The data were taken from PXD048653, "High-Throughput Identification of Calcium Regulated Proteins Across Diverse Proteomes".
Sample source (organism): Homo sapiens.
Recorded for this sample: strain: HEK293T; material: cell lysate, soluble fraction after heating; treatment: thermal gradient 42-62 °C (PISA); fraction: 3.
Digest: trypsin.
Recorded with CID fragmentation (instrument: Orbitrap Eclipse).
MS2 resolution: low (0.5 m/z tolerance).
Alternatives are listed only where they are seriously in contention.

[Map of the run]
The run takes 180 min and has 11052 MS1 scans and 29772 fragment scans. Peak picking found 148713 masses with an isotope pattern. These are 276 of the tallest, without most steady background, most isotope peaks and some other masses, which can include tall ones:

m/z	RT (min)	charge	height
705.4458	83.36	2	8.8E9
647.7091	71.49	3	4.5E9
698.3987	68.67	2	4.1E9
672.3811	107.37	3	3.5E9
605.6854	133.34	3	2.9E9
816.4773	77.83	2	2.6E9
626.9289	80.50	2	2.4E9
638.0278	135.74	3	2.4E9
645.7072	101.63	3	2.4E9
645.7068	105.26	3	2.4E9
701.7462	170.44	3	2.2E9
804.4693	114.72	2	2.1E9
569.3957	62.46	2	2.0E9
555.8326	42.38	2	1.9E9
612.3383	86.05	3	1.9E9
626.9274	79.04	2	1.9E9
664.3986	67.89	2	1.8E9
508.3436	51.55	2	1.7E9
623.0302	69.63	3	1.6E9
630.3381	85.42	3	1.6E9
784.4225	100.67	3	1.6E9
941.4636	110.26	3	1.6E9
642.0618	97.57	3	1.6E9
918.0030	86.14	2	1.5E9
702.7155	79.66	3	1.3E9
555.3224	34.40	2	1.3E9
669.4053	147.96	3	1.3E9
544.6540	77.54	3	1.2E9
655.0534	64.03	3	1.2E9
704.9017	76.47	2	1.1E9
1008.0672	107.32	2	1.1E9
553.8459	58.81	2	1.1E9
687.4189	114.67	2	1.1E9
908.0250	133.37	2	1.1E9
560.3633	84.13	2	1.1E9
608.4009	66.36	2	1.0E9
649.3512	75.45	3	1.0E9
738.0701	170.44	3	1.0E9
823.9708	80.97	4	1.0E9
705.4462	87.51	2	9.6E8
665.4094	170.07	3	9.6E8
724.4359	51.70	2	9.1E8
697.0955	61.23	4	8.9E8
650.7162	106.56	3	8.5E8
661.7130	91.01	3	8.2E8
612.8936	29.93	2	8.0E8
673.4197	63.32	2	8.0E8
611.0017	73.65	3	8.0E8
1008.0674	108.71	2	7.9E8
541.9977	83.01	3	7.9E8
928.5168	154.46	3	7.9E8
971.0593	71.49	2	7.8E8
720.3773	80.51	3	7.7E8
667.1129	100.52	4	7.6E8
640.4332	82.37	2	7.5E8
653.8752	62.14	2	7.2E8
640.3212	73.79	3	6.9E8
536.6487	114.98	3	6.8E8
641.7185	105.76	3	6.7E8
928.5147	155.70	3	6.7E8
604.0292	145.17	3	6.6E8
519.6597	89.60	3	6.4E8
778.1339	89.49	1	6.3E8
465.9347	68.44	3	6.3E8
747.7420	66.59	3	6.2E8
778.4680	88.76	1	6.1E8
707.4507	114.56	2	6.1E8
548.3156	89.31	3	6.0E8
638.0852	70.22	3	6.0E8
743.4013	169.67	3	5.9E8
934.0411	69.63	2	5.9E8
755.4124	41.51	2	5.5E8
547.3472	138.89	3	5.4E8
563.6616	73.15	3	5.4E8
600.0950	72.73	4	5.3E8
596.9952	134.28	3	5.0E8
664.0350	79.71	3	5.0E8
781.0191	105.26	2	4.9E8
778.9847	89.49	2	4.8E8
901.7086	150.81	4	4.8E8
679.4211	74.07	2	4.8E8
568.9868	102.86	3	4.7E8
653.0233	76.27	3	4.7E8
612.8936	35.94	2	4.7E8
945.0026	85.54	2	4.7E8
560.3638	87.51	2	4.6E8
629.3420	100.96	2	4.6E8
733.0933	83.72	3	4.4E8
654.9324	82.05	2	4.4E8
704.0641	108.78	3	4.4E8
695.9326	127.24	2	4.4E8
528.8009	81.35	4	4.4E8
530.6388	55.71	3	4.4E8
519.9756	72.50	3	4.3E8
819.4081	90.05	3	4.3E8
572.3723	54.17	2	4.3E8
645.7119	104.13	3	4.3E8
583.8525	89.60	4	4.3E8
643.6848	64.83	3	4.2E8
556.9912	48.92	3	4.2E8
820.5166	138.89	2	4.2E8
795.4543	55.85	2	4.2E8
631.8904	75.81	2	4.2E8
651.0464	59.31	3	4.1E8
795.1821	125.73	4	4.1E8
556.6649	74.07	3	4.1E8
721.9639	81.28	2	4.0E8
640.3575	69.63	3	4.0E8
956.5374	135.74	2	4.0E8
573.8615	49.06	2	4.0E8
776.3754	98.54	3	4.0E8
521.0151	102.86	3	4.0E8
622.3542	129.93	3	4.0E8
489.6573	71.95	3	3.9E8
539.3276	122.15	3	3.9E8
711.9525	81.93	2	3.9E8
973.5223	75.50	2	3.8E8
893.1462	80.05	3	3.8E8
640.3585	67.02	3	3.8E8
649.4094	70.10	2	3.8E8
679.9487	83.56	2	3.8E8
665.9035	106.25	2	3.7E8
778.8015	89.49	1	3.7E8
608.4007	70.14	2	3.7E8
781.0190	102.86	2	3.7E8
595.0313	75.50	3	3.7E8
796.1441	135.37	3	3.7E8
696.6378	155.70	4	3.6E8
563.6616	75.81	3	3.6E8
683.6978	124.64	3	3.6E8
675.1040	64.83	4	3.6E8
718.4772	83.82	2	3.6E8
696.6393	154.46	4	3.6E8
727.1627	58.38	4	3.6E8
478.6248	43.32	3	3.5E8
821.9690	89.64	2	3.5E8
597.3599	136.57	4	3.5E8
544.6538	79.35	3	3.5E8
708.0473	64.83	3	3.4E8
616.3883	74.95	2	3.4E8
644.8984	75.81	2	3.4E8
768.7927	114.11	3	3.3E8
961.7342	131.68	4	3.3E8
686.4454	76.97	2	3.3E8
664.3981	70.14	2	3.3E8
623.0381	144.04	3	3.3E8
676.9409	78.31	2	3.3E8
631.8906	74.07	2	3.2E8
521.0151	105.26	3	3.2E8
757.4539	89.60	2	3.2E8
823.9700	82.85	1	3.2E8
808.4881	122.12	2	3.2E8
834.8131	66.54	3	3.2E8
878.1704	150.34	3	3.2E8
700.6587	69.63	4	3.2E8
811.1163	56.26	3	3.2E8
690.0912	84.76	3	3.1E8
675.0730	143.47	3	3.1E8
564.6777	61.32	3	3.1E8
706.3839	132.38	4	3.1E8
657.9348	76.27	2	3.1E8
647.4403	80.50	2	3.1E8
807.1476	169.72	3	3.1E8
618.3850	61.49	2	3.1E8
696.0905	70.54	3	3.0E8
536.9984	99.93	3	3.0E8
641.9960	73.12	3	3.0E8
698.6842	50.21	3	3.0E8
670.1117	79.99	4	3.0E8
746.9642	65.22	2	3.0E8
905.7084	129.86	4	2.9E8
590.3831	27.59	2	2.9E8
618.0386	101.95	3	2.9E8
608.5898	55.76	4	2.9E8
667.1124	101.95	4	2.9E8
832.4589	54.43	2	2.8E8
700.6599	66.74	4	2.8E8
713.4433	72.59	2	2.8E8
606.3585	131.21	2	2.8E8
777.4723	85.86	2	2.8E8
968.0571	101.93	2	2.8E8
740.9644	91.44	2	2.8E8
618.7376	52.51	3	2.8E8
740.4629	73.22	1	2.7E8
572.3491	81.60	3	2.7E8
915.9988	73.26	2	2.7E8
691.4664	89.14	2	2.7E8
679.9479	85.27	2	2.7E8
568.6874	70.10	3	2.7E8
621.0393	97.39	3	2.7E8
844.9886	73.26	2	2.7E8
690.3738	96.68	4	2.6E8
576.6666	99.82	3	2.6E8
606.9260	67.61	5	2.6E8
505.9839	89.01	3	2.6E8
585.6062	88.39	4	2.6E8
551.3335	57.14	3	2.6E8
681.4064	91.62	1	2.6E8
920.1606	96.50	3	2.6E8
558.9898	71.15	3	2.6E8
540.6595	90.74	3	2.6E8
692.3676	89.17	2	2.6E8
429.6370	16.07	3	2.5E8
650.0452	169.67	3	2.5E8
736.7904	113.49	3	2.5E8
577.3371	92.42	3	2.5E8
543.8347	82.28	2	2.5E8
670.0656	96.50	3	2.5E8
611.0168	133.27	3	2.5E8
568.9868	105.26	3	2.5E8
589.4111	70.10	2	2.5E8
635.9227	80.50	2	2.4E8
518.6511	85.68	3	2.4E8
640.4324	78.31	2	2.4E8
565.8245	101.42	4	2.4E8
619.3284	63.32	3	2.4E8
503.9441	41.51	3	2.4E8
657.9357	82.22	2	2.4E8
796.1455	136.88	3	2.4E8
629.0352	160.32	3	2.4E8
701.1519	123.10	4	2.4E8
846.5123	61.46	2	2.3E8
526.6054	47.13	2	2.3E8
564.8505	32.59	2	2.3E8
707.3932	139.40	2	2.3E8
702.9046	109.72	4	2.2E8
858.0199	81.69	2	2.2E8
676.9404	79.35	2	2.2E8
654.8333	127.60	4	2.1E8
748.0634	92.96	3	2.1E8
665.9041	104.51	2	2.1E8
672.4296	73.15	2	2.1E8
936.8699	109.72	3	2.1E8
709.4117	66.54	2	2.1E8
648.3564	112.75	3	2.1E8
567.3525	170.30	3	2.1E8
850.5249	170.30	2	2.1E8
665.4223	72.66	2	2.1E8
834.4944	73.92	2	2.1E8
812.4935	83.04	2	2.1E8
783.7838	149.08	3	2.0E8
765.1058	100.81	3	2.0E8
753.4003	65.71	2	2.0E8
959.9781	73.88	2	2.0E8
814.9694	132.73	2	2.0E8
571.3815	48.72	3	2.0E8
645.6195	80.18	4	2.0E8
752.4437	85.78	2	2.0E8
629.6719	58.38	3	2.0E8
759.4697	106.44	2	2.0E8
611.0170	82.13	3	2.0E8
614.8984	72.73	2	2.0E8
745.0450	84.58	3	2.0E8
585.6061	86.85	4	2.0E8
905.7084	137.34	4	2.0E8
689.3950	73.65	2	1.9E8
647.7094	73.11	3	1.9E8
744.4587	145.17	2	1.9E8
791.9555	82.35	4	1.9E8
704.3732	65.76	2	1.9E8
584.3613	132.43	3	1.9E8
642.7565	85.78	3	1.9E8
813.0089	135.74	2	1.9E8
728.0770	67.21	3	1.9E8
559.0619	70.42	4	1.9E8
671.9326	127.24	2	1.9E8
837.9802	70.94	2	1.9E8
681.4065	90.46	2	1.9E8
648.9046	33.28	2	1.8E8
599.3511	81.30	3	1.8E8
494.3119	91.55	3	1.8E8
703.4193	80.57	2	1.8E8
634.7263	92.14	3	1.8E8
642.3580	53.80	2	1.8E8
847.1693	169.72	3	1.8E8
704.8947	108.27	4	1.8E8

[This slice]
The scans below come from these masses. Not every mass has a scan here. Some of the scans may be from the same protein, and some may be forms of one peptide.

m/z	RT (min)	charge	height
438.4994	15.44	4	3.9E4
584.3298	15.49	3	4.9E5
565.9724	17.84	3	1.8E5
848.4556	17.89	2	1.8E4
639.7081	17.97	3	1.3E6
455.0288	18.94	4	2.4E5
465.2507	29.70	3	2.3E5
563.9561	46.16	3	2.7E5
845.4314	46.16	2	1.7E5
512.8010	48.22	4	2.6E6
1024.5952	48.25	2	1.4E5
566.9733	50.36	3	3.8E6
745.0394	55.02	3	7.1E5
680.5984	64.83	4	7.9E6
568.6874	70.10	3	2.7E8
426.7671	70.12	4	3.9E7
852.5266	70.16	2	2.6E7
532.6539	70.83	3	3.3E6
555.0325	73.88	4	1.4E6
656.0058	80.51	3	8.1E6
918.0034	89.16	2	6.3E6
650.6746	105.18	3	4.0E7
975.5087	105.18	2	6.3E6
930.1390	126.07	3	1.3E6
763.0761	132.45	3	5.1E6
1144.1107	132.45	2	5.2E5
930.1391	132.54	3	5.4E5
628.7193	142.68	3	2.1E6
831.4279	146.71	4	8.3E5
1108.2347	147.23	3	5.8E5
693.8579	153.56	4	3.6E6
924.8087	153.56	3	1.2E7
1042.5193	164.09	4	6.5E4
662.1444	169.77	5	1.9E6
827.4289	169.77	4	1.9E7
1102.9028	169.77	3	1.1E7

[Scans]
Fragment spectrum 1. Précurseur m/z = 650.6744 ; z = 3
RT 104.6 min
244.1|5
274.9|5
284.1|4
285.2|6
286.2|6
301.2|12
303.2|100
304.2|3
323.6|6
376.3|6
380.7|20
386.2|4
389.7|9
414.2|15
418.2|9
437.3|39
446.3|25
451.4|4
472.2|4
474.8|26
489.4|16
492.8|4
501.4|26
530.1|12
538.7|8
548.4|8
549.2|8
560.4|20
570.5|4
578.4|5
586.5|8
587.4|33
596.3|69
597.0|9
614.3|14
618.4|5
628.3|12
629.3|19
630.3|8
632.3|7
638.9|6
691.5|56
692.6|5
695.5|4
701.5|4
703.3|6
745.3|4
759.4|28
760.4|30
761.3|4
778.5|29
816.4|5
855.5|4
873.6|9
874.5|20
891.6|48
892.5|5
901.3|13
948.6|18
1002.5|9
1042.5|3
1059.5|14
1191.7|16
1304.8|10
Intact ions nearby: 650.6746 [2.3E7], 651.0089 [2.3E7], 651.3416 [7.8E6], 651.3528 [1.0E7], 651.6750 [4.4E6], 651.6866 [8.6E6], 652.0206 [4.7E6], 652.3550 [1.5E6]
Fragment annotation: 303.2 y2 +QR; 418.2 y3 +D; 549.2 y4 +M; 323.6 y5 2+ +P; 759.4 y6 +I; 874.5 y7 +D; 1002.5 y8 +Q; 1059.5 y9 +G; 376.3 b1 +[+304.2071]-A; 489.4 b2 +I; 560.4 b3 +A; 691.5 b4 +M; 778.5 b5 +S; 389.7 b5 2+; 891.6 b6 +L; 446.3 b6 2+; 948.6 b7 +G; 474.8 b7 2+; 538.7 b8 2+ +Q; 1191.7 b9 +D; 596.3 b9 2+; 1304.8 b10 +I; 701.5 b11 2+ +P; 285.2 y2-H2O; 286.2 y2-NH3; 628.3 y5-H2O; 629.3 y5-NH3; 492.8 y8-H2O 2+; 1042.5 y9-NH3; 760.4 b5-H2O; 873.6 b6-H2O; 437.3 y7 2+ or b6-H2O 2+; 530.1 b8-H2O 2+ or y9 2+; 761.3 b5-H2O 13C; 892.5 b6 13C
Potential peptides:
* [+304.2071]-AIAMSLGQDIPMDQR [0.99]
Source protein: E3 ubiquitin-protein ligase HUWE1 (HUWE1, Q7Z6Z7)

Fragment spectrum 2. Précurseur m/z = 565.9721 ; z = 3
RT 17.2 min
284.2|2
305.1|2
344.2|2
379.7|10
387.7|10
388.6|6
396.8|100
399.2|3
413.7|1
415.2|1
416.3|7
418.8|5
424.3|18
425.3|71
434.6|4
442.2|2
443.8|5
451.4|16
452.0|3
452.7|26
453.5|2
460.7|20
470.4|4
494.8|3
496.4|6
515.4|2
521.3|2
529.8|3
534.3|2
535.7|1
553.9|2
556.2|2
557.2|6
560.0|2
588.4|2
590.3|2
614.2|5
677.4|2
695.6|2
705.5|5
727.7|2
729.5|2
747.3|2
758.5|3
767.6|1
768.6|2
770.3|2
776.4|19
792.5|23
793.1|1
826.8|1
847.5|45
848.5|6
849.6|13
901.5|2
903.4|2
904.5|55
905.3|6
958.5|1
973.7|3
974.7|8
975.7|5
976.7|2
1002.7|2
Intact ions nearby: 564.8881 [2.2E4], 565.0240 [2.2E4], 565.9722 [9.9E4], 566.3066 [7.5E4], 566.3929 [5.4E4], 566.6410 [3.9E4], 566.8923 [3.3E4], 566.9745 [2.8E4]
Fragment annotation: 451.4 y1 +K[+304.2071]; 792.5 y4 +PED; 396.8 y4 2+; 849.6 y5 +G; 425.3 y5 2+; 460.7 y6 2+ +A; 496.4 y7 2+ +A; 588.4 y9 2+ +PS; 705.5 b4; 776.4 b5 +A; 847.5 b6 +A; 424.3 b6 2+; 904.5 b7 +G; 452.7 b7 2+; 758.5 b5-H2O; 379.7 b5-H2O 2+; 443.8 b7-H2O 2+; 848.5 b6 13C; 905.3 b7 13C
Potential peptides:
* [+304.2071]-ESPSAAGPEDK[+304.2071] [0.99]
Source protein: MAP7 domain-containing protein 1 (MAP7D1, Q3KQU3)

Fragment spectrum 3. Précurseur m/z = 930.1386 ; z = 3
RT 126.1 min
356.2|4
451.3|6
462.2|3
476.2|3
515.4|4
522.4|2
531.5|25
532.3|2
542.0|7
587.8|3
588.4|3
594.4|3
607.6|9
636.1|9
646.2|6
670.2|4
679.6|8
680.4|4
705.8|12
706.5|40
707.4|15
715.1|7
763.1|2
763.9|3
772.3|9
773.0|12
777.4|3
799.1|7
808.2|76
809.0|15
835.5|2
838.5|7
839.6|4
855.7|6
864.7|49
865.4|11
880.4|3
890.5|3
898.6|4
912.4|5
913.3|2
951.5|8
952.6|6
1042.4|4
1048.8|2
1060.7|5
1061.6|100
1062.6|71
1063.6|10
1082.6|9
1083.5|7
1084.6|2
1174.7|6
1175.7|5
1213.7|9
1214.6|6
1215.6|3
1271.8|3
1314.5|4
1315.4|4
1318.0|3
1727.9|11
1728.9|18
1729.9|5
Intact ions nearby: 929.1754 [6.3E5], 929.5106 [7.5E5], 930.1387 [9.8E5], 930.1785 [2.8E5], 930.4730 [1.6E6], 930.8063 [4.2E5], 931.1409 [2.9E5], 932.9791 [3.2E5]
Fragment annotation: 451.3 y1 +K[+304.2071]; 522.4 y2 +A; 706.5 y4 +PS; 835.5 y5 +E; 1061.6 y7 +PE; 531.5 y7 2+; 1174.7 y8 +L; 838.5 b5; 951.5 b6 +L; 1082.6 b7 +M; 1213.7 b8 +M; 636.1 b9 2+ +G; 679.6 b10 2+ +S; 715.1 b11 2+ +A; 772.3 b12 2+ +D; 808.2 b13 2+ +A; 1727.9 b14 +L; 864.7 b14 2+; 705.8 b11-H2O 2+; 799.1 b13-H2O 2+; 839.6 b5 13C; 952.6 b6 13C; 1062.6 y7 13C; 1083.5 b7 13C; 1175.7 y8 13C; 1214.6 b8 13C
Potential peptides:
* [+304.2071]-N[+0.9840]GM[+15.9949]TLLMMGSADALPEEPSAK[+304.2071] [0.85]
Source protein: Ubiquitin carboxyl-terminal hydrolase 14 (USP14, P54578)

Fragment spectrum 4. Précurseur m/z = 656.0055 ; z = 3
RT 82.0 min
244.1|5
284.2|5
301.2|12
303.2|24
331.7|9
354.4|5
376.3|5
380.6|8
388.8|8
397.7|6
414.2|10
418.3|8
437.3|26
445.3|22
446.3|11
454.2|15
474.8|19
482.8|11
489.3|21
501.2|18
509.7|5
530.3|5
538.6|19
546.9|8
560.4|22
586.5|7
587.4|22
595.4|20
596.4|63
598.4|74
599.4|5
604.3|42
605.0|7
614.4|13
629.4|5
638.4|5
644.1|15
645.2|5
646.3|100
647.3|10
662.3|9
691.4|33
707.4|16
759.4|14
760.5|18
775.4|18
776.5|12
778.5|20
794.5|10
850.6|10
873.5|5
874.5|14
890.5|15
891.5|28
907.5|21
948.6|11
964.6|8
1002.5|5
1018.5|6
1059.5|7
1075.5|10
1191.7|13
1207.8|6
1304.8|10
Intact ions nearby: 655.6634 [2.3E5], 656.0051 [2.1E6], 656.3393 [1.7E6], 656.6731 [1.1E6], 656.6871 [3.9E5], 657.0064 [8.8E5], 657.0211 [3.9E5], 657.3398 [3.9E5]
Compared with scan 1, the neutral mass is about 15.99 Da heavier. Recurring here: that scan's b6, b7, b7 2+, b9, b9 2+, b10, y2 and y3. Shifted by that mass, divided by the ion's charge: that scan's y5 2+ to 331.7, y6 to 775.4, y7 to 890.5, y8 to 1018.5, y9 to 1075.5.
Fragment annotation: 303.2 y2 +QR; 418.3 y3 +D; 662.3 y5 +PM[+15.9949]; 331.7 y5 2+; 775.4 y6 +I; 890.5 y7 +D; 1018.5 y8 +Q; 509.7 y8 2+; 1075.5 y9 +G; 638.4 y11 2+ +SL; 376.3 b1 +[+304.2071]-A; 489.3 b2 +I; 560.4 b3 +A; 691.4 b4 +M; 778.5 b5 +S; 891.5 b6 +L; 948.6 b7 +G; 474.8 b7 2+; 1191.7 b9 +QD; 596.4 b9 2+; 1304.8 b10 +I; 629.4 y11-H2O 2+; 760.5 b5-H2O; 873.5 b6-H2O; 1059.5 b8-NH3; 587.4 b9-H2O 2+; 644.1 b10-H2O 2+; 538.6 y9 2+ or b8 2+
Potential peptides:
* [+304.2071]-AIAMSLGQDIPM[+15.9949]DQR [0.65]
* [+304.2071]-AIAM[+15.9949]SLGQDIPMDQR [0.35]
Source protein: E3 ubiquitin-protein ligase HUWE1 (HUWE1, Q7Z6Z7)

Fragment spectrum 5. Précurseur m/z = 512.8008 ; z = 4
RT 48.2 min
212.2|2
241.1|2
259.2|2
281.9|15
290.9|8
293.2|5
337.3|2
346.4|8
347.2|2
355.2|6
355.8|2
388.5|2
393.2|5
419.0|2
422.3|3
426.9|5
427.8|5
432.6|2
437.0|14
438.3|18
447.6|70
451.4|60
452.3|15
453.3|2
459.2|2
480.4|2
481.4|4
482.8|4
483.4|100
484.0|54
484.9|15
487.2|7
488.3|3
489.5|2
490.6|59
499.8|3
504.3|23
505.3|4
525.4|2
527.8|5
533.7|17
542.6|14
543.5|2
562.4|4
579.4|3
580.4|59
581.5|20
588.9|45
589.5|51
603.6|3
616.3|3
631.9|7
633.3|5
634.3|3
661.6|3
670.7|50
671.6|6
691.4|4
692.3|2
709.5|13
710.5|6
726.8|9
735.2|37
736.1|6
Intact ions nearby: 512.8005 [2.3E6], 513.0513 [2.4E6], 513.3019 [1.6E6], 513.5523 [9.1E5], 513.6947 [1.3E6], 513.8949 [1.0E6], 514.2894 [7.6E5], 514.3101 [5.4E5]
Fragment annotation: 451.4 y1 +K[+304.2071]; 580.4 y2 +E; 709.5 y3 +E; 437.0 y4 2+ +Y; 542.6 y6 2+ +PN; 483.4 b3 2+ +[+304.2071]-DK[+304.2071]L; 588.9 b5 2+ +PN; 670.7 b6 2+ +Y; 735.2 b7 2+ +E; 452.3 y1 13C; 581.5 y2 13C; 710.5 y3 13C
Potential peptides:
* [+304.2071]-DK[+304.2071]LPNYEEK[+304.2071] [0.99]
Source protein: Acireductone dioxygenase (ADI1, Q9BV57)

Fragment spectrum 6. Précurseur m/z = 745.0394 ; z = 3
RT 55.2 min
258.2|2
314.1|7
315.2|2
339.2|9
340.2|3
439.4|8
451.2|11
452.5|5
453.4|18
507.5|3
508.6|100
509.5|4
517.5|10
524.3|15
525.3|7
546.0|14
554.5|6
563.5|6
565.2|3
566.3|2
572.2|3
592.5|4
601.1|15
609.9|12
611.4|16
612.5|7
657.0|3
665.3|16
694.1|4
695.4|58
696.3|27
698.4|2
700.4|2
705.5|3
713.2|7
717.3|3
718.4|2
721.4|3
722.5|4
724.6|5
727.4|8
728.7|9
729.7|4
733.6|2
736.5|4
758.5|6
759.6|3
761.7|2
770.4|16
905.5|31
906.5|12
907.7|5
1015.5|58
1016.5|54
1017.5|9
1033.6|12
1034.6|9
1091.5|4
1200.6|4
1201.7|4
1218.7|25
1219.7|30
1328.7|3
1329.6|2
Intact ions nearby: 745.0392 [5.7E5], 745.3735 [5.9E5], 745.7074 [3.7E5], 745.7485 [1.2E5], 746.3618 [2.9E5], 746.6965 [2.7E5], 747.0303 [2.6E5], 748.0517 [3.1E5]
Fragment annotation: 451.2 y1 +K[+304.2071]; 611.4 y2 +C[+57.0215]; 758.5 y3 +F; 1015.5 y5 +PC[+57.0215]; 1328.7 y8 +QGQ; 721.4 y9 2+ +I; 695.4 b4; 905.5 b6 +PI; 453.4 b6 2+; 1033.6 b7 +Q; 517.5 b7 2+; 546.0 b8 2+ +G; 1218.7 b9 +Q; 609.9 b9 2+; 508.6 b7-H2O 2+ or y5 2+; 601.1 y7 2+ or b9-H2O 2+; 612.5 y2 13C; 696.3 b4 13C; 759.6 y3 13C; 906.5 b6 13C; 1034.6 b7 13C; 1329.6 y8 13C
Potential peptides:
* [+304.2071]-DAGM[+15.9949]PIQGQPC[+57.0215]FC[+57.0215]K[+304.2071] [0.99]
Source protein: Protein argonaute-1 (AGO1, Q9UL18) (or a close relative)

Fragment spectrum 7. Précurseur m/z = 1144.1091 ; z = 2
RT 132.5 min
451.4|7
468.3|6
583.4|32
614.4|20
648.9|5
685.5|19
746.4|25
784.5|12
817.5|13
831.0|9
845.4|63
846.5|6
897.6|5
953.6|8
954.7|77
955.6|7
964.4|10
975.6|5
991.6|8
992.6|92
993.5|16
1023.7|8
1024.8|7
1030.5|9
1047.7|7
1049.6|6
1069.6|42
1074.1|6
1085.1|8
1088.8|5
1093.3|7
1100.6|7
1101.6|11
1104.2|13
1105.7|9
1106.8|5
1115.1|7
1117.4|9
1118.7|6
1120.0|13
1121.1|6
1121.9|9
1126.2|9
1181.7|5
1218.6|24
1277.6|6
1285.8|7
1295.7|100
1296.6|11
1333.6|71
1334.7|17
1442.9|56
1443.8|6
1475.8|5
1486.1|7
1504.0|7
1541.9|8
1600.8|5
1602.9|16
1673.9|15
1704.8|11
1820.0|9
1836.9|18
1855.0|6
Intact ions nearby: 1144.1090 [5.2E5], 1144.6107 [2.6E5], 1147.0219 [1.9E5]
Fragment annotation: 451.4 y1 +K[+304.2071]; 614.4 y2 +Y; 685.5 y3 +A; 784.5 y4 +V; 897.6 y5 +L; 954.7 y6 +G; 1069.6 y7 +N[+0.9840]; 1295.7 y9 +PE; 1442.9 y10 +F; 1541.9 y11 +V; 1704.8 y12 +Y; 1820.0 y13 +D; 468.3 b1 +[+304.2071]-Y; 583.4 b2 +D; 746.4 b3 +Y; 845.4 b4 +V; 992.6 b5 +F; 1218.6 b7 +PE; 1333.6 b8 +N[+0.9840]; 1504.0 b10 +GL; 1602.9 b11 +V; 1673.9 b12 +A; 1836.9 b13 +Y; 1181.7 y8-NH3; 1277.6 y9-H2O; 975.6 b5-NH3; 817.5 a4; 1475.8 a10; 846.5 b4 13C; 955.6 y6 13C; 993.5 b5 13C; 1296.6 y9 13C; 1334.7 b8 13C; 1443.8 y10 13C
Potential peptides:
* [+304.2071]-YDYVFPEN[+0.9840]GLVAYK[+304.2071] [0.99]
Source protein: Phosphomannomutase 2 (PMM2, O15305)

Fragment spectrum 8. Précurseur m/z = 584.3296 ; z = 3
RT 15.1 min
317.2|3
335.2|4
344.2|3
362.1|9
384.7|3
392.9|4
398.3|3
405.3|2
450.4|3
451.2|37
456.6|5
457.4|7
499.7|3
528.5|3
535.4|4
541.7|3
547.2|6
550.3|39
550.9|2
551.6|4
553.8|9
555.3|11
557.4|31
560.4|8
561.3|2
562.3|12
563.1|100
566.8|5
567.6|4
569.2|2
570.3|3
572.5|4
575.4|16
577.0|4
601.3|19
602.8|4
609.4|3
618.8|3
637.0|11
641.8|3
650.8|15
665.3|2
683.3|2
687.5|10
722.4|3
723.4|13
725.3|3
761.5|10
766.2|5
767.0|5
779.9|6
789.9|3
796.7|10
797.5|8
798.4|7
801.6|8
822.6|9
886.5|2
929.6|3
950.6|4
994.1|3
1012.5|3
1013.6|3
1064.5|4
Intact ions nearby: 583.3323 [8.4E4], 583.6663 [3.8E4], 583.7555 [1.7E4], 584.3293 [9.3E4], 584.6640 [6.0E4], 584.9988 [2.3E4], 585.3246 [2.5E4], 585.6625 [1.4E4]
Fragment annotation: 451.2 y1 +K[+304.2071]; 687.5 y3 +HV; 801.6 y4 +N; 929.6 y5 +Q; 723.4 b4; 822.6 b5 +V; 950.6 b6 +Q; 1064.5 b7 +N; 601.3 b8 2+ +H; 550.3 y2 or y7 2+; 650.8 b9 2+ or y9 2+
Potential peptides:
* [+304.2071]-M[+15.9949]AEAVQNHVK[+304.2071] [0.99]
Source protein: Thioredoxin reductase 2, mitochondrial (TXNRD2, Q9NNW7)

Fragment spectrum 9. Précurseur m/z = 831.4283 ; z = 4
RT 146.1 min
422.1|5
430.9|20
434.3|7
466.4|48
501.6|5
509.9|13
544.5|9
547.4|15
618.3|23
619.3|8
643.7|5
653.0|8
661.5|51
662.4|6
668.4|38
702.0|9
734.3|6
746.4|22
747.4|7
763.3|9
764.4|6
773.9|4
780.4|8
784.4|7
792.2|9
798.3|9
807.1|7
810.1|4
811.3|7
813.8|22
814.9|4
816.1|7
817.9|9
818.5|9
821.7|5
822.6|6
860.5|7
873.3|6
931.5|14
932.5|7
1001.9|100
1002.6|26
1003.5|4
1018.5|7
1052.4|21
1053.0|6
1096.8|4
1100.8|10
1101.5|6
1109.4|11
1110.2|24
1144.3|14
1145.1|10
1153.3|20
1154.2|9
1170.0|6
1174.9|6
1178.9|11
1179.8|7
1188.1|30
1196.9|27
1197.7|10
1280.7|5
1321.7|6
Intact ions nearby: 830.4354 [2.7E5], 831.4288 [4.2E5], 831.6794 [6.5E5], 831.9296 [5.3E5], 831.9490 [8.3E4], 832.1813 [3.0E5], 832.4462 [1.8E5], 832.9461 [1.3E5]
Fragment annotation: 1001.9 y17 2+; 668.4 y17 3+; 1052.4 y18 2+ +T; 702.0 y18 3+; 1109.4 y19 2+ +D; 1153.3 y20 2+ +S; 1196.9 y21 2+ +S; 798.3 y21 3+; 434.3 b1 +[+304.2071]-E; 547.4 b2 +L; 618.3 b3 +A; 746.4 b4 +Q; 860.5 b5 +N; 430.9 b5 2+; 931.5 b6 +A; 466.4 b6 2+; 1018.5 b7 +S; 1321.7 b10 +SDT; 661.5 b10 2+; 1144.3 y20-H2O 2+; 619.3 b3 13C; 747.4 b4 13C; 932.5 b6 13C
Potential peptides:
* [+304.2071]-ELAQNASSDTPM[+15.9949]DPVTFIQTLPSDLRR [0.90]
Source protein: E3 ubiquitin-protein ligase HUWE1 (HUWE1, Q7Z6Z7)

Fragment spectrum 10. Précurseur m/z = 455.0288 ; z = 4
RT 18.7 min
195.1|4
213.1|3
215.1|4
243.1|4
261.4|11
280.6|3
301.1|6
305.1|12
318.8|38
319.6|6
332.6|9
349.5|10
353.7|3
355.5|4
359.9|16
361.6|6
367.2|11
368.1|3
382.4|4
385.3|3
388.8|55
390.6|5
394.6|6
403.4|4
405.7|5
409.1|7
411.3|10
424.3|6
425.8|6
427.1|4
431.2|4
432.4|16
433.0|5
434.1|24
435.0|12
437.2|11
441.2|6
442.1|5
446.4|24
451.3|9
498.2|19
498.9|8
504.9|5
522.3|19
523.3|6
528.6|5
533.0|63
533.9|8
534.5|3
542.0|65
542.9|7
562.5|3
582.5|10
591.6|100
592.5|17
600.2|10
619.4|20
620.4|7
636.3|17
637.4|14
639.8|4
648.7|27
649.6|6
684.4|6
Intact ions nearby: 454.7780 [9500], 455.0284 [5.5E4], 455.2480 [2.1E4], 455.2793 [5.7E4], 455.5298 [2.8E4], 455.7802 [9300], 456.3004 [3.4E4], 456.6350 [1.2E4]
Fragment annotation: 451.3 y1 +K[+304.2071]; 522.3 y2 +A; 636.3 y3 +N; 318.8 y3 2+; 434.1 b1 +[+304.2071]-E; 498.2 b3 2+ +K[+304.2071]E; 542.0 b4 2+ +S; 591.6 b5 2+ +V; 648.7 b6 2+ +N; 619.4 y3-NH3; 533.0 b4-H2O 2+; 582.5 b5-H2O 2+; 523.3 y2 13C; 620.4 y3-NH3 13C
Potential peptides:
* [+304.2071]-EK[+304.2071]ESVNAK[+304.2071] [0.95]
Source protein: Ubiquitin carboxyl-terminal hydrolase 14 (USP14, P54578)

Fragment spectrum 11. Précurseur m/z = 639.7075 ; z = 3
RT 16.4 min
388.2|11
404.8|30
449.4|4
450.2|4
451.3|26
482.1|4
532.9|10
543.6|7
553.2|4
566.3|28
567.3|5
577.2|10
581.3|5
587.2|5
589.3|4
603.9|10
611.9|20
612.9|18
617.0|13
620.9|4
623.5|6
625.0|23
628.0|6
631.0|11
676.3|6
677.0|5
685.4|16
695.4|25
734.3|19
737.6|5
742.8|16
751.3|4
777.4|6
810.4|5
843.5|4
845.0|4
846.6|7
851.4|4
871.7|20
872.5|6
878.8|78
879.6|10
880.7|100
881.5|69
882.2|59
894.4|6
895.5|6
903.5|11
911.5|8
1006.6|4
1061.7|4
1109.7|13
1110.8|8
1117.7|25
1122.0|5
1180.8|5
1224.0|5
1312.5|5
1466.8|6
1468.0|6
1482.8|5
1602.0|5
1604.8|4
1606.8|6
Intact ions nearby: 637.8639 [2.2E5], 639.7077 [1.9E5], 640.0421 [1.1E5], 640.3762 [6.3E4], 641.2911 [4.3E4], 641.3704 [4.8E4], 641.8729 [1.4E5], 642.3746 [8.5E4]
Fragment annotation: 451.3 y1 +K[+304.2071]; 566.3 y2 +D; 695.4 y3 +E; 810.4 y4 +D; 911.5 y5 +T; 1109.7 y7 +PT; 1180.8 y8 +A; 737.6 b1 +[+304.2071]-K[+304.2071]; 404.8 b2 2+ +A; 1006.6 b4 +PT; 611.9 b6 2+ +TD; 1466.8 b8 +ED; 734.3 b8 2+; 894.4 y5-NH3; 567.3 y2 13C; 1110.8 y7 13C
Potential peptides:
* [+304.2071]-K[+304.2071]APTTDEDK[+304.2071] [0.99]
Source protein: Eukaryotic translation initiation factor 3 subunit C (EIF3C, Q99613) (or a close relative)

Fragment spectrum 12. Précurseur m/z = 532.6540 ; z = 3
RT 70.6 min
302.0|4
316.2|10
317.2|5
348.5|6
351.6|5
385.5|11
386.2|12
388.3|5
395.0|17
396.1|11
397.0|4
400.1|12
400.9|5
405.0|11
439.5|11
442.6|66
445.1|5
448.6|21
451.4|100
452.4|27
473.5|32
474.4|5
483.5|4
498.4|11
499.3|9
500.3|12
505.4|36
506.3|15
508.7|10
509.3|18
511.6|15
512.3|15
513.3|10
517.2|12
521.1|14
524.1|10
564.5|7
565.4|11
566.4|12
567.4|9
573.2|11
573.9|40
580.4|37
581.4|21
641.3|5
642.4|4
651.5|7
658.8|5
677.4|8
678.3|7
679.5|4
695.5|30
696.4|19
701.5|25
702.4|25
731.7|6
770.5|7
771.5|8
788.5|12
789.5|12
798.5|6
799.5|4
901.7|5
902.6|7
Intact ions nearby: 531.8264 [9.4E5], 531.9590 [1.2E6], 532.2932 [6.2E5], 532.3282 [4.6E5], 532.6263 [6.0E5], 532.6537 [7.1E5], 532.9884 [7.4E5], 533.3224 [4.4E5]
Fragment annotation: 580.4 y2 +EK[+304.2071]; 695.5 y3 +D; 405.0 y4 2+ +L; 448.6 y5 2+ +S; 505.4 b2 +[+304.2071]-SI; 701.5 b4 +PV; 788.5 b5 +S; 395.0 b5 2+; 901.7 b6 +L; 677.4 y3-H2O; 770.5 b5-H2O; 442.6 b6-H2O 2+; 564.5 b8-H2O 2+; 451.4 y1 or b6 2+; 506.3 b2 13C
Potential peptides:
* [+304.2071]-SIPVSLDEK[+304.2071] [0.99]
Source protein: DmX-like protein 1 (DMXL1, Q9Y485)

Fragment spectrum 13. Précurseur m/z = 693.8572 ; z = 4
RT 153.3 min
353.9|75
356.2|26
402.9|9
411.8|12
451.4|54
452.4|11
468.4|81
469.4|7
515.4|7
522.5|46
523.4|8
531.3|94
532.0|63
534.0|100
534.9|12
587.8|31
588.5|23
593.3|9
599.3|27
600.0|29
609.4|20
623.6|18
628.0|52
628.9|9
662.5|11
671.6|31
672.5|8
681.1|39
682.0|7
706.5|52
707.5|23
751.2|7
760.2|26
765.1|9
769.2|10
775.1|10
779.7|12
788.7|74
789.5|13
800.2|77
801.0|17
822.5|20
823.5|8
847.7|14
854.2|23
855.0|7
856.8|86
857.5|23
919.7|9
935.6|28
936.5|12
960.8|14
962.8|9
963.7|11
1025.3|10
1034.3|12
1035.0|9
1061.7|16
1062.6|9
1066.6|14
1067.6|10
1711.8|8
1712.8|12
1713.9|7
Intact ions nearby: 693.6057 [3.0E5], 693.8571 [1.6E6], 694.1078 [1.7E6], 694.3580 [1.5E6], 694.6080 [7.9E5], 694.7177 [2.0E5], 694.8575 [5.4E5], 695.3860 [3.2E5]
Compared with scan 3, the neutral mass is about 15.99 Da lighter. Shared peaks include scan 3's y1, y2, y4, y7 and y7 2+. Moved by the same mass, divided by the ion's charge: that scan's b5 to 822.5, b6 to 935.6, b7 to 1066.6, b9 2+ to 628.0, b10 2+ to 671.6.
Fragment annotation: 451.4 y1 +K[+304.2071]; 522.5 y2 +A; 609.4 y3 +S; 706.5 y4 +P; 353.9 y4 2+; 1061.7 y7 +PEE; 531.3 y7 2+; 587.8 y8 2+ +L; 623.6 y9 2+ +A; 681.1 y10 2+ +D; 760.2 y12 2+ +SA; 788.7 y13 2+ +G; 854.2 y14 2+ +M; 919.7 y15 2+ +M; 822.5 b5; 411.8 b5 2+; 935.6 b6 +L; 468.4 b6 2+; 1066.6 b7 +M; 534.0 b7 2+; 628.0 b9 2+ +MG; 671.6 b10 2+ +S; 800.2 b13 2+ +ADA; 1711.8 b14 +L; 856.8 b14 2+; 1034.3 b17 2+ +PEE; 779.7 y13-H2O 2+; 662.5 b10-H2O 2+; 847.7 b14-H2O 2+; 960.8 b16-H2O 2+; 1025.3 b17-H2O 2+; 452.4 y1 13C; 523.4 y2 13C; 707.5 y4 13C; 823.5 b5 13C; 936.5 b6 13C; 1062.6 y7 13C; 1067.6 b7 13C
Potential peptides:
* [+304.2071]-N[+0.9840]GMTLLMMGSADALPEEPSAK[+304.2071] [0.95]
Source protein: Ubiquitin carboxyl-terminal hydrolase 14 (USP14, P54578)

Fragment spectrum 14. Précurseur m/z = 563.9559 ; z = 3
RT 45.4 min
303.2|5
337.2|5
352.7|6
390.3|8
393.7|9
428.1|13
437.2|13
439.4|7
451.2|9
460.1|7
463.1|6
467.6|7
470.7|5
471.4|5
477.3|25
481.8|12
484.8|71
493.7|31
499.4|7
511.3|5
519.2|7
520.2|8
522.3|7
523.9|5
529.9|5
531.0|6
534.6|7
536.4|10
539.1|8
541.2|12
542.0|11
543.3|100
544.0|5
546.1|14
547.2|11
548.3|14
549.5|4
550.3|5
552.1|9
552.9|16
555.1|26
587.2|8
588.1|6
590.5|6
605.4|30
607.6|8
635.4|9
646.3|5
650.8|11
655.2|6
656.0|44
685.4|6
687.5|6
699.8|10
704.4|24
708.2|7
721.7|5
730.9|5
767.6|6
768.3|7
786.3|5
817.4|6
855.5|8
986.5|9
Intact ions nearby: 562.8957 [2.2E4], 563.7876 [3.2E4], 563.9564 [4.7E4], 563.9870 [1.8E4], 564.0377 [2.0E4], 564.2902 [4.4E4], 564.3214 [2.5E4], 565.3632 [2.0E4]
Fragment annotation: 390.3 y3 +SQR; 477.3 y4 +S; 605.4 y5 +Q; 704.4 y6 +V; 352.7 y6 2+; 817.4 y7 +L; 786.3 b4; 986.5 b6 +SL; 493.7 b6 2+; 543.3 b7 2+ +V; 650.8 b9 2+ +QS; 855.5 b5-H2O; 484.8 b6-H2O 2+; 451.2 a2
Potential peptides:
* [+304.2071]-SSC[+57.0215]FSLVQSSQR [0.99]
Source protein: Protein cordon-bleu (COBL, O75128)

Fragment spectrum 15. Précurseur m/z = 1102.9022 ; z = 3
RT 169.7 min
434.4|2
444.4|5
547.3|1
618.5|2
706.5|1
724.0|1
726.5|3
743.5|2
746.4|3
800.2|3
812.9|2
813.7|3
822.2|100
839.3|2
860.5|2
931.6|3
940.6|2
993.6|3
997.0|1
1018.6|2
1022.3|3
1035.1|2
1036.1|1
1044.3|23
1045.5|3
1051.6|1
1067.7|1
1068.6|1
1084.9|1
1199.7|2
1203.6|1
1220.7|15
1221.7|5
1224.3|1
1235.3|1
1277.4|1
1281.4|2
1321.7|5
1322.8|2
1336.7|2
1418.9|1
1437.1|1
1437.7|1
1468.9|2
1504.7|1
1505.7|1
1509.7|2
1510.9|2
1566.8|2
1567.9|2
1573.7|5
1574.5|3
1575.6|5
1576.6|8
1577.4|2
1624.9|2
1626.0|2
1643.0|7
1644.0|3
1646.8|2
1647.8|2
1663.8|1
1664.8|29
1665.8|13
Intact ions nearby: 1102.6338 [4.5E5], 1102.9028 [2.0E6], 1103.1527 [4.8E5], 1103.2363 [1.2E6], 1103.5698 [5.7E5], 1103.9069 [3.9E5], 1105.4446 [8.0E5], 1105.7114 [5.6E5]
Against scan 9, the neutral mass is about 16.00 Da lighter. Shared peaks include that scan's b1, b4, b6 and b10. Moved by the same mass, divided by the ion's charge: scan 9's y17 2+ to 993.6, y18 2+ to 1044.3.
Fragment annotation: 444.4 y3 +LRR; 743.5 y6 +PSD; 1643.0 y14; 822.2 y14 2+; 993.6 y17 2+ +PMD; 1044.3 y18 2+ +T; 434.4 b1 +[+304.2071]-E; 746.4 b4 +LAQ; 931.6 b6 +NA; 1220.7 b9 +SSD; 1321.7 b10 +T; 1664.8 b13 +PMD; 726.5 y6-NH3; 940.6 y8-NH3; 1626.0 y14-NH3; 1035.1 y18-H2O 2+; 1646.8 b13-H2O; 1221.7 b9 13C; 1322.8 b10 13C; 1644.0 y14 13C; 1665.8 b13 13C
Potential peptides:
* [+304.2071]-ELAQNASSDTPMDPVTFIQTLPSDLRR [0.99]
Source protein: E3 ubiquitin-protein ligase HUWE1 (HUWE1, Q7Z6Z7)

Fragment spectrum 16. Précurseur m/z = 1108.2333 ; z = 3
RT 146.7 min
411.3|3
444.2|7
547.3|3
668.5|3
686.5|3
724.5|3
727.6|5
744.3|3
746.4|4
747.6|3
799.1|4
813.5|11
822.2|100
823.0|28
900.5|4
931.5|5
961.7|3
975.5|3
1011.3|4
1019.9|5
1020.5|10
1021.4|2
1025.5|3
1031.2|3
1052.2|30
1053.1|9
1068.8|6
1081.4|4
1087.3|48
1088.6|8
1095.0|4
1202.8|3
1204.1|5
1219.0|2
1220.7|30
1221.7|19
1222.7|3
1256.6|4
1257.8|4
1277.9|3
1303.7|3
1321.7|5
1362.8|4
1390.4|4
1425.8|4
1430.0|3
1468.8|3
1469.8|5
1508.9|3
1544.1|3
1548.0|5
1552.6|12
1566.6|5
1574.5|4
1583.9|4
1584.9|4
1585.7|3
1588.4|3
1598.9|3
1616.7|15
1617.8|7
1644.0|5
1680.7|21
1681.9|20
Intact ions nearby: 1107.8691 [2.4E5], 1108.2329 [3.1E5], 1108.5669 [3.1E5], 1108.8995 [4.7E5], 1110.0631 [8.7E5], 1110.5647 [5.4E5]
Same neutral mass as scan 9, in a different charge state. The peaks in common include scan 9's b2, b4, b6, b10 and y18 2+.
Fragment annotation: 444.2 y3 +LRR; 822.2 y14 2+; 1052.2 y18 2+; 547.3 b2 +[+304.2071]-EL; 746.4 b4 +AQ; 931.5 b6 +NA; 1220.7 b9 +SSD; 1321.7 b10 +T; 1680.7 b13 +PM[+15.9949]D; 1087.3 b8-H2O; 1088.6 b8-NH3; 1303.7 b10-H2O; 1221.7 b9 13C; 1681.9 b13 13C
Potential peptides:
* [+304.2071]-ELAQNASSDTPM[+15.9949]DPVTFIQTLPSDLRR [0.90]
Source protein: E3 ubiquitin-protein ligase HUWE1 (HUWE1, Q7Z6Z7)

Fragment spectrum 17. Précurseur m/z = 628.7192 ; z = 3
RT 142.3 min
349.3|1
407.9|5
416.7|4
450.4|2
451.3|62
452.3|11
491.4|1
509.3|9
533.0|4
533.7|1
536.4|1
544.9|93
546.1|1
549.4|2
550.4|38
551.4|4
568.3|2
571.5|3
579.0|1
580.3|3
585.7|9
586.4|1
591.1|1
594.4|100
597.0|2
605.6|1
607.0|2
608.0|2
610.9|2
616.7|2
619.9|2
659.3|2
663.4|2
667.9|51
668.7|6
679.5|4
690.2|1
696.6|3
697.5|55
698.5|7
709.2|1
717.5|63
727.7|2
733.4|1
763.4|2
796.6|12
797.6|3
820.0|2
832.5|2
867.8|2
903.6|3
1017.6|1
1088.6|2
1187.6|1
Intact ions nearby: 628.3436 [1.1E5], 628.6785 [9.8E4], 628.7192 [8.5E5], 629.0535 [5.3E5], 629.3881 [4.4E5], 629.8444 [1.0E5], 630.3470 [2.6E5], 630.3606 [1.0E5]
Fragment annotation: 451.3 y1 +K[+304.2071]; 550.4 y2 +V; 697.5 y3 +F; 796.6 y4 +V; 832.5 b5; 903.6 b6 +A; 1017.6 b7 +N; 509.3 b7 2+; 1088.6 b8 +A; 544.9 b8 2+; 594.4 b9 2+ +V; 667.9 b10 2+ +F; 717.5 b11 2+ +V; 679.5 y3-H2O; 585.7 b9-H2O 2+; 551.4 y2 13C; 698.5 y3 13C; 797.6 y4 13C
Potential peptides:
* [+304.2071]-DIVTVANAVFVK[+304.2071] [0.99]
Source protein: Glia-derived nexin (SERPINE2, P07093)

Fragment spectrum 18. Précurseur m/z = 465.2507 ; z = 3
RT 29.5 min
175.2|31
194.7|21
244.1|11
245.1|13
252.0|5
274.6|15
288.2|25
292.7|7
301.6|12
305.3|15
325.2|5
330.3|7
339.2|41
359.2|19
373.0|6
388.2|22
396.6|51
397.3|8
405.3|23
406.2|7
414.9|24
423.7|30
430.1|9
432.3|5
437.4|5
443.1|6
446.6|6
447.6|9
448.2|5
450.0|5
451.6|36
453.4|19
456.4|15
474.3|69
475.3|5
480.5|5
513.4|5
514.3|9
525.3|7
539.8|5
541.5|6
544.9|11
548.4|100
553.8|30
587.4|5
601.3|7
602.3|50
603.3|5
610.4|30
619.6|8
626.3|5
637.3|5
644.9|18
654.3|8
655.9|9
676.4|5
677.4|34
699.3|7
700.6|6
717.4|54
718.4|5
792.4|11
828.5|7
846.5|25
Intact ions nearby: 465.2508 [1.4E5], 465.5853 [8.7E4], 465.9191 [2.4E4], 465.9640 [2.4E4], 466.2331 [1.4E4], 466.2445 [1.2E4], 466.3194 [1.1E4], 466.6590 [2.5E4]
Fragment annotation: 175.2 y1 +R; 288.2 y2 +I; 474.3 y3 +W; 602.3 y4 +Q; 301.6 y4 2+; 717.4 y5 +D; 359.2 y5 2+; 846.5 y6 +E; 423.7 y6 2+; 548.4 b2 +DK[+304.2071]; 274.6 b2 2+; 677.4 b3 +E; 339.2 b3 2+; 792.4 b4 +D; 396.6 b4 2+; 553.8 b6 2+ +QW; 610.4 b7 2+ +I; 456.4 y3-H2O; 828.5 y6-H2O; 414.9 y6-H2O 2+; 544.9 b6-H2O 2+; 475.3 y3 13C; 603.3 y4 13C; 718.4 y5 13C
Potential peptides:
* DK[+304.2071]EDQWIR [0.99]
Source protein: Acireductone dioxygenase (ADI1, Q9BV57)

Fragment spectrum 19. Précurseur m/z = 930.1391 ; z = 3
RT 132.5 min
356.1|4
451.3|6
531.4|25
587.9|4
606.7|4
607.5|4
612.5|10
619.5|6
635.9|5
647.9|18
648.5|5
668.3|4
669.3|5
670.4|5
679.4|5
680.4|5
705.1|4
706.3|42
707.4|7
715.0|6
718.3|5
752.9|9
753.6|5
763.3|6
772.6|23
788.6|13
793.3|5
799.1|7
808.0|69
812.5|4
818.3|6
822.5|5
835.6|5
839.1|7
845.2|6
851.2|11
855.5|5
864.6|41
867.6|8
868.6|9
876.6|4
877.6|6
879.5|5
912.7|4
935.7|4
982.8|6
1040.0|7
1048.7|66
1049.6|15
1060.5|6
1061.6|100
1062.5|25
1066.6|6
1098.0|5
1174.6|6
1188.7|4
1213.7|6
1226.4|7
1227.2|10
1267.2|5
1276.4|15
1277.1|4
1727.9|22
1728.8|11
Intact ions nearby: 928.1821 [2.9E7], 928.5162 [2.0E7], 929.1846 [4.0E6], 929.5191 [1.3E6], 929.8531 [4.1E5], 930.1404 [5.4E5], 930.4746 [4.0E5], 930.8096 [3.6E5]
Same precursor as scan 3, but 6 min later. A modification may sit on another residue here, which would move the fragments between the two sites. Shared peaks include scan 3's b14, b14 2+, y1, y4, y5, y7, y7 2+ and y8.
Fragment annotation: 451.3 y1 +K[+304.2071]; 706.3 y4 +PSA; 835.6 y5 +E; 1061.6 y7 +PE; 531.4 y7 2+; 1174.6 y8 +L; 587.9 y8 2+; 788.6 y13 2+; 822.5 b5; 935.7 b6 +L; 1066.6 b7 +M; 1213.7 b8 +M[+15.9949]; 679.4 b10 2+ +GS; 715.0 b11 2+ +A; 772.6 b12 2+ +D; 808.0 b13 2+ +A; 1727.9 b14 +L; 864.6 b14 2+; 1048.7 b7-H2O; 855.5 b14-H2O 2+; 707.4 y4 13C; 1062.5 y7 13C; 1728.8 b14 13C
Potential peptides:
* [+304.2071]-N[+0.9840]GMTLLMM[+15.9949]GSADALPEEPSAK[+304.2071] [0.75]
* [+304.2071]-N[+0.9840]GMTLLM[+15.9949]MGSADALPEEPSAK[+304.2071] [0.10]
Source protein: Ubiquitin carboxyl-terminal hydrolase 14 (USP14, P54578)

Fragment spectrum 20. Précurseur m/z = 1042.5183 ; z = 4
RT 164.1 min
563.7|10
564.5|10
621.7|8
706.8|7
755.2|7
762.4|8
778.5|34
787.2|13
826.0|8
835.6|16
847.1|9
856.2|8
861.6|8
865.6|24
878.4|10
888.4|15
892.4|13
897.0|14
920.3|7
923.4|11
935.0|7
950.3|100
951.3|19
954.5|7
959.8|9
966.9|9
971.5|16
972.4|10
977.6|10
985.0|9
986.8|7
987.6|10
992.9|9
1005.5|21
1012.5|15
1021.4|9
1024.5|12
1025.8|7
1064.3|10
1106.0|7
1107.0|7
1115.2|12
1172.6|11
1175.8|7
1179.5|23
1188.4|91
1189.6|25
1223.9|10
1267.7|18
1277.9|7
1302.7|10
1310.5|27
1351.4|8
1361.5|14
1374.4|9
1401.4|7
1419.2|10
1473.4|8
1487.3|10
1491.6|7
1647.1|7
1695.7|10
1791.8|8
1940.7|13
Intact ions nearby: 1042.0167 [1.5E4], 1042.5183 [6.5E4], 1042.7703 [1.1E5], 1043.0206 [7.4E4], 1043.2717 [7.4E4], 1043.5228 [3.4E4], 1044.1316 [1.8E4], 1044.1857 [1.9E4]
Fragment annotation: 778.5 y4; 865.6 y5 +S; 1012.5 y6 +F; 1172.6 y7 +C[+57.0215]; 897.0 y12 2+; 1223.9 b5; 950.3 b12 2+; 1188.4 b16 2+; 1310.5 b18 2+ +PM[+15.9949]; 1695.7 y11 or b24 2+
Potential peptides:
* [+304.2071]-QFNK[+304.2071]PLFSASGLPTMFPM[+15.9949]TDC[+57.0215]C[+57.0215]FSPDDK[+304.2071] [0.85]
* [+304.2071]-QFNK[+304.2071]PLFSASGLPTM[+15.9949]FPMTDC[+57.0215]C[+57.0215]FSPDDK[+304.2071] [0.05]
Source protein: WD repeat-containing protein 70 (WDR70, Q9NW82)

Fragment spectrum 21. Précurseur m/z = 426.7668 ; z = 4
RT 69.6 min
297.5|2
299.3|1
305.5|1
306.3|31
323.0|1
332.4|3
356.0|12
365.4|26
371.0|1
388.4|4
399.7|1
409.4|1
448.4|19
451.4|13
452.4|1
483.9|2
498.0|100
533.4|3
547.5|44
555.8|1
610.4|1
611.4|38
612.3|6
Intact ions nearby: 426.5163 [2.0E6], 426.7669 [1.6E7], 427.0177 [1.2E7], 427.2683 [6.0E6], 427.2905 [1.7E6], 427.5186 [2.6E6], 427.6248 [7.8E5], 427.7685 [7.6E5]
Fragment annotation: 451.4 y1 +K[+304.2071]; 611.4 y2 +C[+57.0215]; 306.3 y2 2+; 356.0 y3 2+ +V; 448.4 b5 2+; 498.0 b6 2+ +V; 547.5 b7 2+ +V; 452.4 y1 13C; 612.3 y2 13C
Potential peptides:
* [+304.2071]-LHIVQVVC[+57.0215]K[+304.2071] [0.99]
Source protein: Chloride intracellular channel protein 1 (CLIC1, O00299)

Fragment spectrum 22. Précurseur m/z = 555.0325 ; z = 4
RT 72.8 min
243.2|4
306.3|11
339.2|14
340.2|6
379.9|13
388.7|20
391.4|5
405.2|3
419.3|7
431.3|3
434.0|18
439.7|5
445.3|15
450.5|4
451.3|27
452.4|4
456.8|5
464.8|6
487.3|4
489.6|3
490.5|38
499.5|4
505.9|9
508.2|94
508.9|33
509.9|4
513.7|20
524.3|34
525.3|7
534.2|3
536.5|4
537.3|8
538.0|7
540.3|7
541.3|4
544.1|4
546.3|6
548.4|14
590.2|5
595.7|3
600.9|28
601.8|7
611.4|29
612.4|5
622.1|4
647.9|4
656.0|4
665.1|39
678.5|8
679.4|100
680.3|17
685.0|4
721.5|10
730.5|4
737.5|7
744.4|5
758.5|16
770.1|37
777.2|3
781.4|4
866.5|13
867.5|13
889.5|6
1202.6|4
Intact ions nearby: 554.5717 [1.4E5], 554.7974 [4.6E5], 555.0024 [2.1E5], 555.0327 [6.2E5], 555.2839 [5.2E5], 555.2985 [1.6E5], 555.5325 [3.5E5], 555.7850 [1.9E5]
Compared with scan 6, this peptide measures about 16.00 Da lighter. The peaks in common include that scan's y1, y2 and y3. Shifted by that mass, divided by the ion's charge: scan 6's b4 to 679.4, b6 to 889.5, b6 2+ to 445.3, b8 2+ to 538.0, b9 to 1202.6.
Fragment annotation: 451.3 y1 +K[+304.2071]; 611.4 y2 +C[+57.0215]; 306.3 y2 2+; 758.5 y3 +F; 379.9 y3 2+; 508.2 y5 2+ +PC[+57.0215]; 600.9 y7 2+ +GQ; 665.1 y8 2+ +Q; 770.1 y10 2+ +PI; 548.4 b3 +[+304.2071]-DAG; 679.4 b4 +M; 388.7 b5 2+ +P; 889.5 b6 +I; 445.3 b6 2+; 538.0 b8 2+ +QG; 1202.6 b9 +Q; 730.5 b11 2+ +PC[+57.0215]; 721.5 y9 2+ or b11-H2O 2+; 452.4 y1 13C; 612.4 y2 13C; 680.3 b4 13C
Potential peptides:
* [+304.2071]-DAGMPIQGQPC[+57.0215]FC[+57.0215]K[+304.2071] [0.99]
Source protein: Protein argonaute-1 (AGO1, Q9UL18) (or a close relative)

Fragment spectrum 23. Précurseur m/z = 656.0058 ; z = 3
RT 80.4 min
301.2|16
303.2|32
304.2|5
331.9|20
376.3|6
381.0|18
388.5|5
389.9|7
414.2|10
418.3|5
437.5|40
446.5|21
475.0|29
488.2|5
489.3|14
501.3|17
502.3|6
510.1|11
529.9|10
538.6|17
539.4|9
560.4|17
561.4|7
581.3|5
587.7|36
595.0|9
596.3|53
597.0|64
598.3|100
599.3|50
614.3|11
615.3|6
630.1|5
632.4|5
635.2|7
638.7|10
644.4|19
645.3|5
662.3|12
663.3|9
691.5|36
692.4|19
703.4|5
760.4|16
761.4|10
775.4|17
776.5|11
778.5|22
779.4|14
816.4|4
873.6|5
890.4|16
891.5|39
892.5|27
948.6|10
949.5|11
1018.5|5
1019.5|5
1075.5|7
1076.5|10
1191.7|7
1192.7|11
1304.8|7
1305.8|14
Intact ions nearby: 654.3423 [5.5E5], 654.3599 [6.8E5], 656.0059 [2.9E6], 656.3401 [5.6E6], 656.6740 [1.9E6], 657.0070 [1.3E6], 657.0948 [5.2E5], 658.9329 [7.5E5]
Against scan 1, this peptide measures about 15.99 Da heavier. The peaks in common include scan 1's b6, b7, b7 2+, b9, b9 2+, b10, y2 and y3. Shifted by that mass, divided by the ion's charge: scan 1's y5 2+ to 331.9, y6 to 775.4, y7 to 890.4, y8 to 1018.5, y9 to 1075.5.
Fragment annotation: 303.2 y2 +QR; 418.3 y3 +D; 662.3 y5 +PM[+15.9949]; 331.9 y5 2+; 775.4 y6 +I; 388.5 y6 2+; 890.4 y7 +D; 1018.5 y8 +Q; 510.1 y8 2+; 1075.5 y9 +G; 595.0 y10 2+ +L; 638.7 y11 2+ +S; 376.3 b1 +[+304.2071]-A; 489.3 b2 +I; 560.4 b3 +A; 691.5 b4 +M; 778.5 b5 +S; 891.5 b6 +L; 948.6 b7 +G; 475.0 b7 2+; 1076.5 b8 +Q; 1191.7 b9 +D; 596.3 b9 2+; 1304.8 b10 +I; 760.4 b5-H2O; 873.6 b6-H2O; 587.7 b9-H2O 2+; 529.9 b8-H2O 2+ or y9-NH3 2+; 538.6 y9 2+ or b8 2+; 561.4 b3 13C; 692.4 b4 13C; 761.4 b5-H2O 13C; 776.5 y6 13C; 892.5 b6 13C
Potential peptides:
* [+304.2071]-AIAMSLGQDIPM[+15.9949]DQR [0.99]
Source protein: E3 ubiquitin-protein ligase HUWE1 (HUWE1, Q7Z6Z7)

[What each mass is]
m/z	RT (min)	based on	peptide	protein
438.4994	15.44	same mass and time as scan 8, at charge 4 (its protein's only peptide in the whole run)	[+304.2071]-M[+15.9949]AEAVQNHVK[+304.2071]	TXNRD2 (rests on one peptide)
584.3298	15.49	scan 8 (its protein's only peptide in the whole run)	[+304.2071]-M[+15.9949]AEAVQNHVK[+304.2071]	TXNRD2 (rests on one peptide)
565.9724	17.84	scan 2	[+304.2071]-ESPSAAGPEDK[+304.2071]	MAP7D1
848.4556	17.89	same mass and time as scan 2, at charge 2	[+304.2071]-ESPSAAGPEDK[+304.2071]	MAP7D1
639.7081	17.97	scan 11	[+304.2071]-K[+304.2071]APTTDEDK[+304.2071]	EIF3C (or a close relative)
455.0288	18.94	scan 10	[+304.2071]-EK[+304.2071]ESVNAK[+304.2071]	USP14
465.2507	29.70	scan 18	DK[+304.2071]EDQWIR	ADI1
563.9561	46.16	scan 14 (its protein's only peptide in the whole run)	[+304.2071]-SSC[+57.0215]FSLVQSSQR	COBL (rests on one peptide)
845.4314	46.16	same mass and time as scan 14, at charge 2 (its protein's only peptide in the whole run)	[+304.2071]-SSC[+57.0215]FSLVQSSQR	COBL (rests on one peptide)
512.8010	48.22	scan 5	[+304.2071]-DK[+304.2071]LPNYEEK[+304.2071]	ADI1
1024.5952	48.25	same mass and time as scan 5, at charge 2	[+304.2071]-DK[+304.2071]LPNYEEK[+304.2071]	ADI1
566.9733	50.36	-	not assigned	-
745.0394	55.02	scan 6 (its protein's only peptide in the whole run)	[+304.2071]-DAGM[+15.9949]PIQGQPC[+57.0215]FC[+57.0215]K[+304.2071]	AGO1 (or a close relative) (rests on one peptide)
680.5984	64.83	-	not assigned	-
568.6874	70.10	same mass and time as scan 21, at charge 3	[+304.2071]-LHIVQVVC[+57.0215]K[+304.2071]	CLIC1
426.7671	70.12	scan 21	[+304.2071]-LHIVQVVC[+57.0215]K[+304.2071]	CLIC1
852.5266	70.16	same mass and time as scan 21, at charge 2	[+304.2071]-LHIVQVVC[+57.0215]K[+304.2071]	CLIC1
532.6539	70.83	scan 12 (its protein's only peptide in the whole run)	[+304.2071]-SIPVSLDEK[+304.2071]	DMXL1 (rests on one peptide)
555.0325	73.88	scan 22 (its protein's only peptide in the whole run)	[+304.2071]-DAGMPIQGQPC[+57.0215]FC[+57.0215]K[+304.2071]	AGO1 (or a close relative) (rests on one peptide)
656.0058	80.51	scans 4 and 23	[+304.2071]-AIAMSLGQDIPM[+15.9949]DQR	HUWE1
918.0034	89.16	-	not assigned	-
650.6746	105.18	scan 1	[+304.2071]-AIAMSLGQDIPMDQR	HUWE1
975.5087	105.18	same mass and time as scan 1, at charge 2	[+304.2071]-AIAMSLGQDIPMDQR	HUWE1
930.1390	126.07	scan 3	[+304.2071]-N[+0.9840]GM[+15.9949]TLLMMGSADALPEEPSAK[+304.2071]	USP14
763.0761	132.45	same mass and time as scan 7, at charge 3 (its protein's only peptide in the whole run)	[+304.2071]-YDYVFPEN[+0.9840]GLVAYK[+304.2071]	PMM2 (rests on one peptide)
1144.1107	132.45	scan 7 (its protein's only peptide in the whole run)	[+304.2071]-YDYVFPEN[+0.9840]GLVAYK[+304.2071]	PMM2 (rests on one peptide)
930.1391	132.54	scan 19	[+304.2071]-N[+0.9840]GMTLLMM[+15.9949]GSADALPEEPSAK[+304.2071] (site uncertain)	USP14
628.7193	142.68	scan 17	[+304.2071]-DIVTVANAVFVK[+304.2071]	SERPINE2
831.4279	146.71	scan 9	[+304.2071]-ELAQNASSDTPM[+15.9949]DPVTFIQTLPSDLRR	HUWE1
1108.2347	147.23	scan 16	[+304.2071]-ELAQNASSDTPM[+15.9949]DPVTFIQTLPSDLRR	HUWE1
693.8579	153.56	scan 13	[+304.2071]-N[+0.9840]GMTLLMMGSADALPEEPSAK[+304.2071]	USP14
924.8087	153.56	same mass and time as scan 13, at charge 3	[+304.2071]-N[+0.9840]GMTLLMMGSADALPEEPSAK[+304.2071]	USP14
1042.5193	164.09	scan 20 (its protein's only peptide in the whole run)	[+304.2071]-QFNK[+304.2071]PLFSASGLPTMFPM[+15.9949]TDC[+57.0215]C[+57.0215]FSPDDK[+304.2071] (site uncertain)	WDR70 (rests on one peptide)
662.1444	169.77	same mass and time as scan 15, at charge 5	[+304.2071]-ELAQNASSDTPMDPVTFIQTLPSDLRR	HUWE1
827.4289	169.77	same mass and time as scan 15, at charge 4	[+304.2071]-ELAQNASSDTPMDPVTFIQTLPSDLRR	HUWE1
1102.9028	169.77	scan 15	[+304.2071]-ELAQNASSDTPMDPVTFIQTLPSDLRR	HUWE1

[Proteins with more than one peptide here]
- Scans 1, 4, 9, 15, 16 and 23: 2 peptides of E3 ubiquitin-protein ligase HUWE1 (HUWE1, Q7Z6Z7). These scans cover residues 1378-1392 and 3045-3071 of its 4374 residues.
- Scans 3, 10, 13 and 19: 2 peptides of Ubiquitin carboxyl-terminal hydrolase 14 (USP14, P54578). These scans cover residues 65-85 and 335-342 of its 494 residues.
- Scans 5 and 18: 2 peptides of Acireductone dioxygenase (ADI1, Q9BV57). These scans cover residues 72-80 and 109-116 of its 179 residues.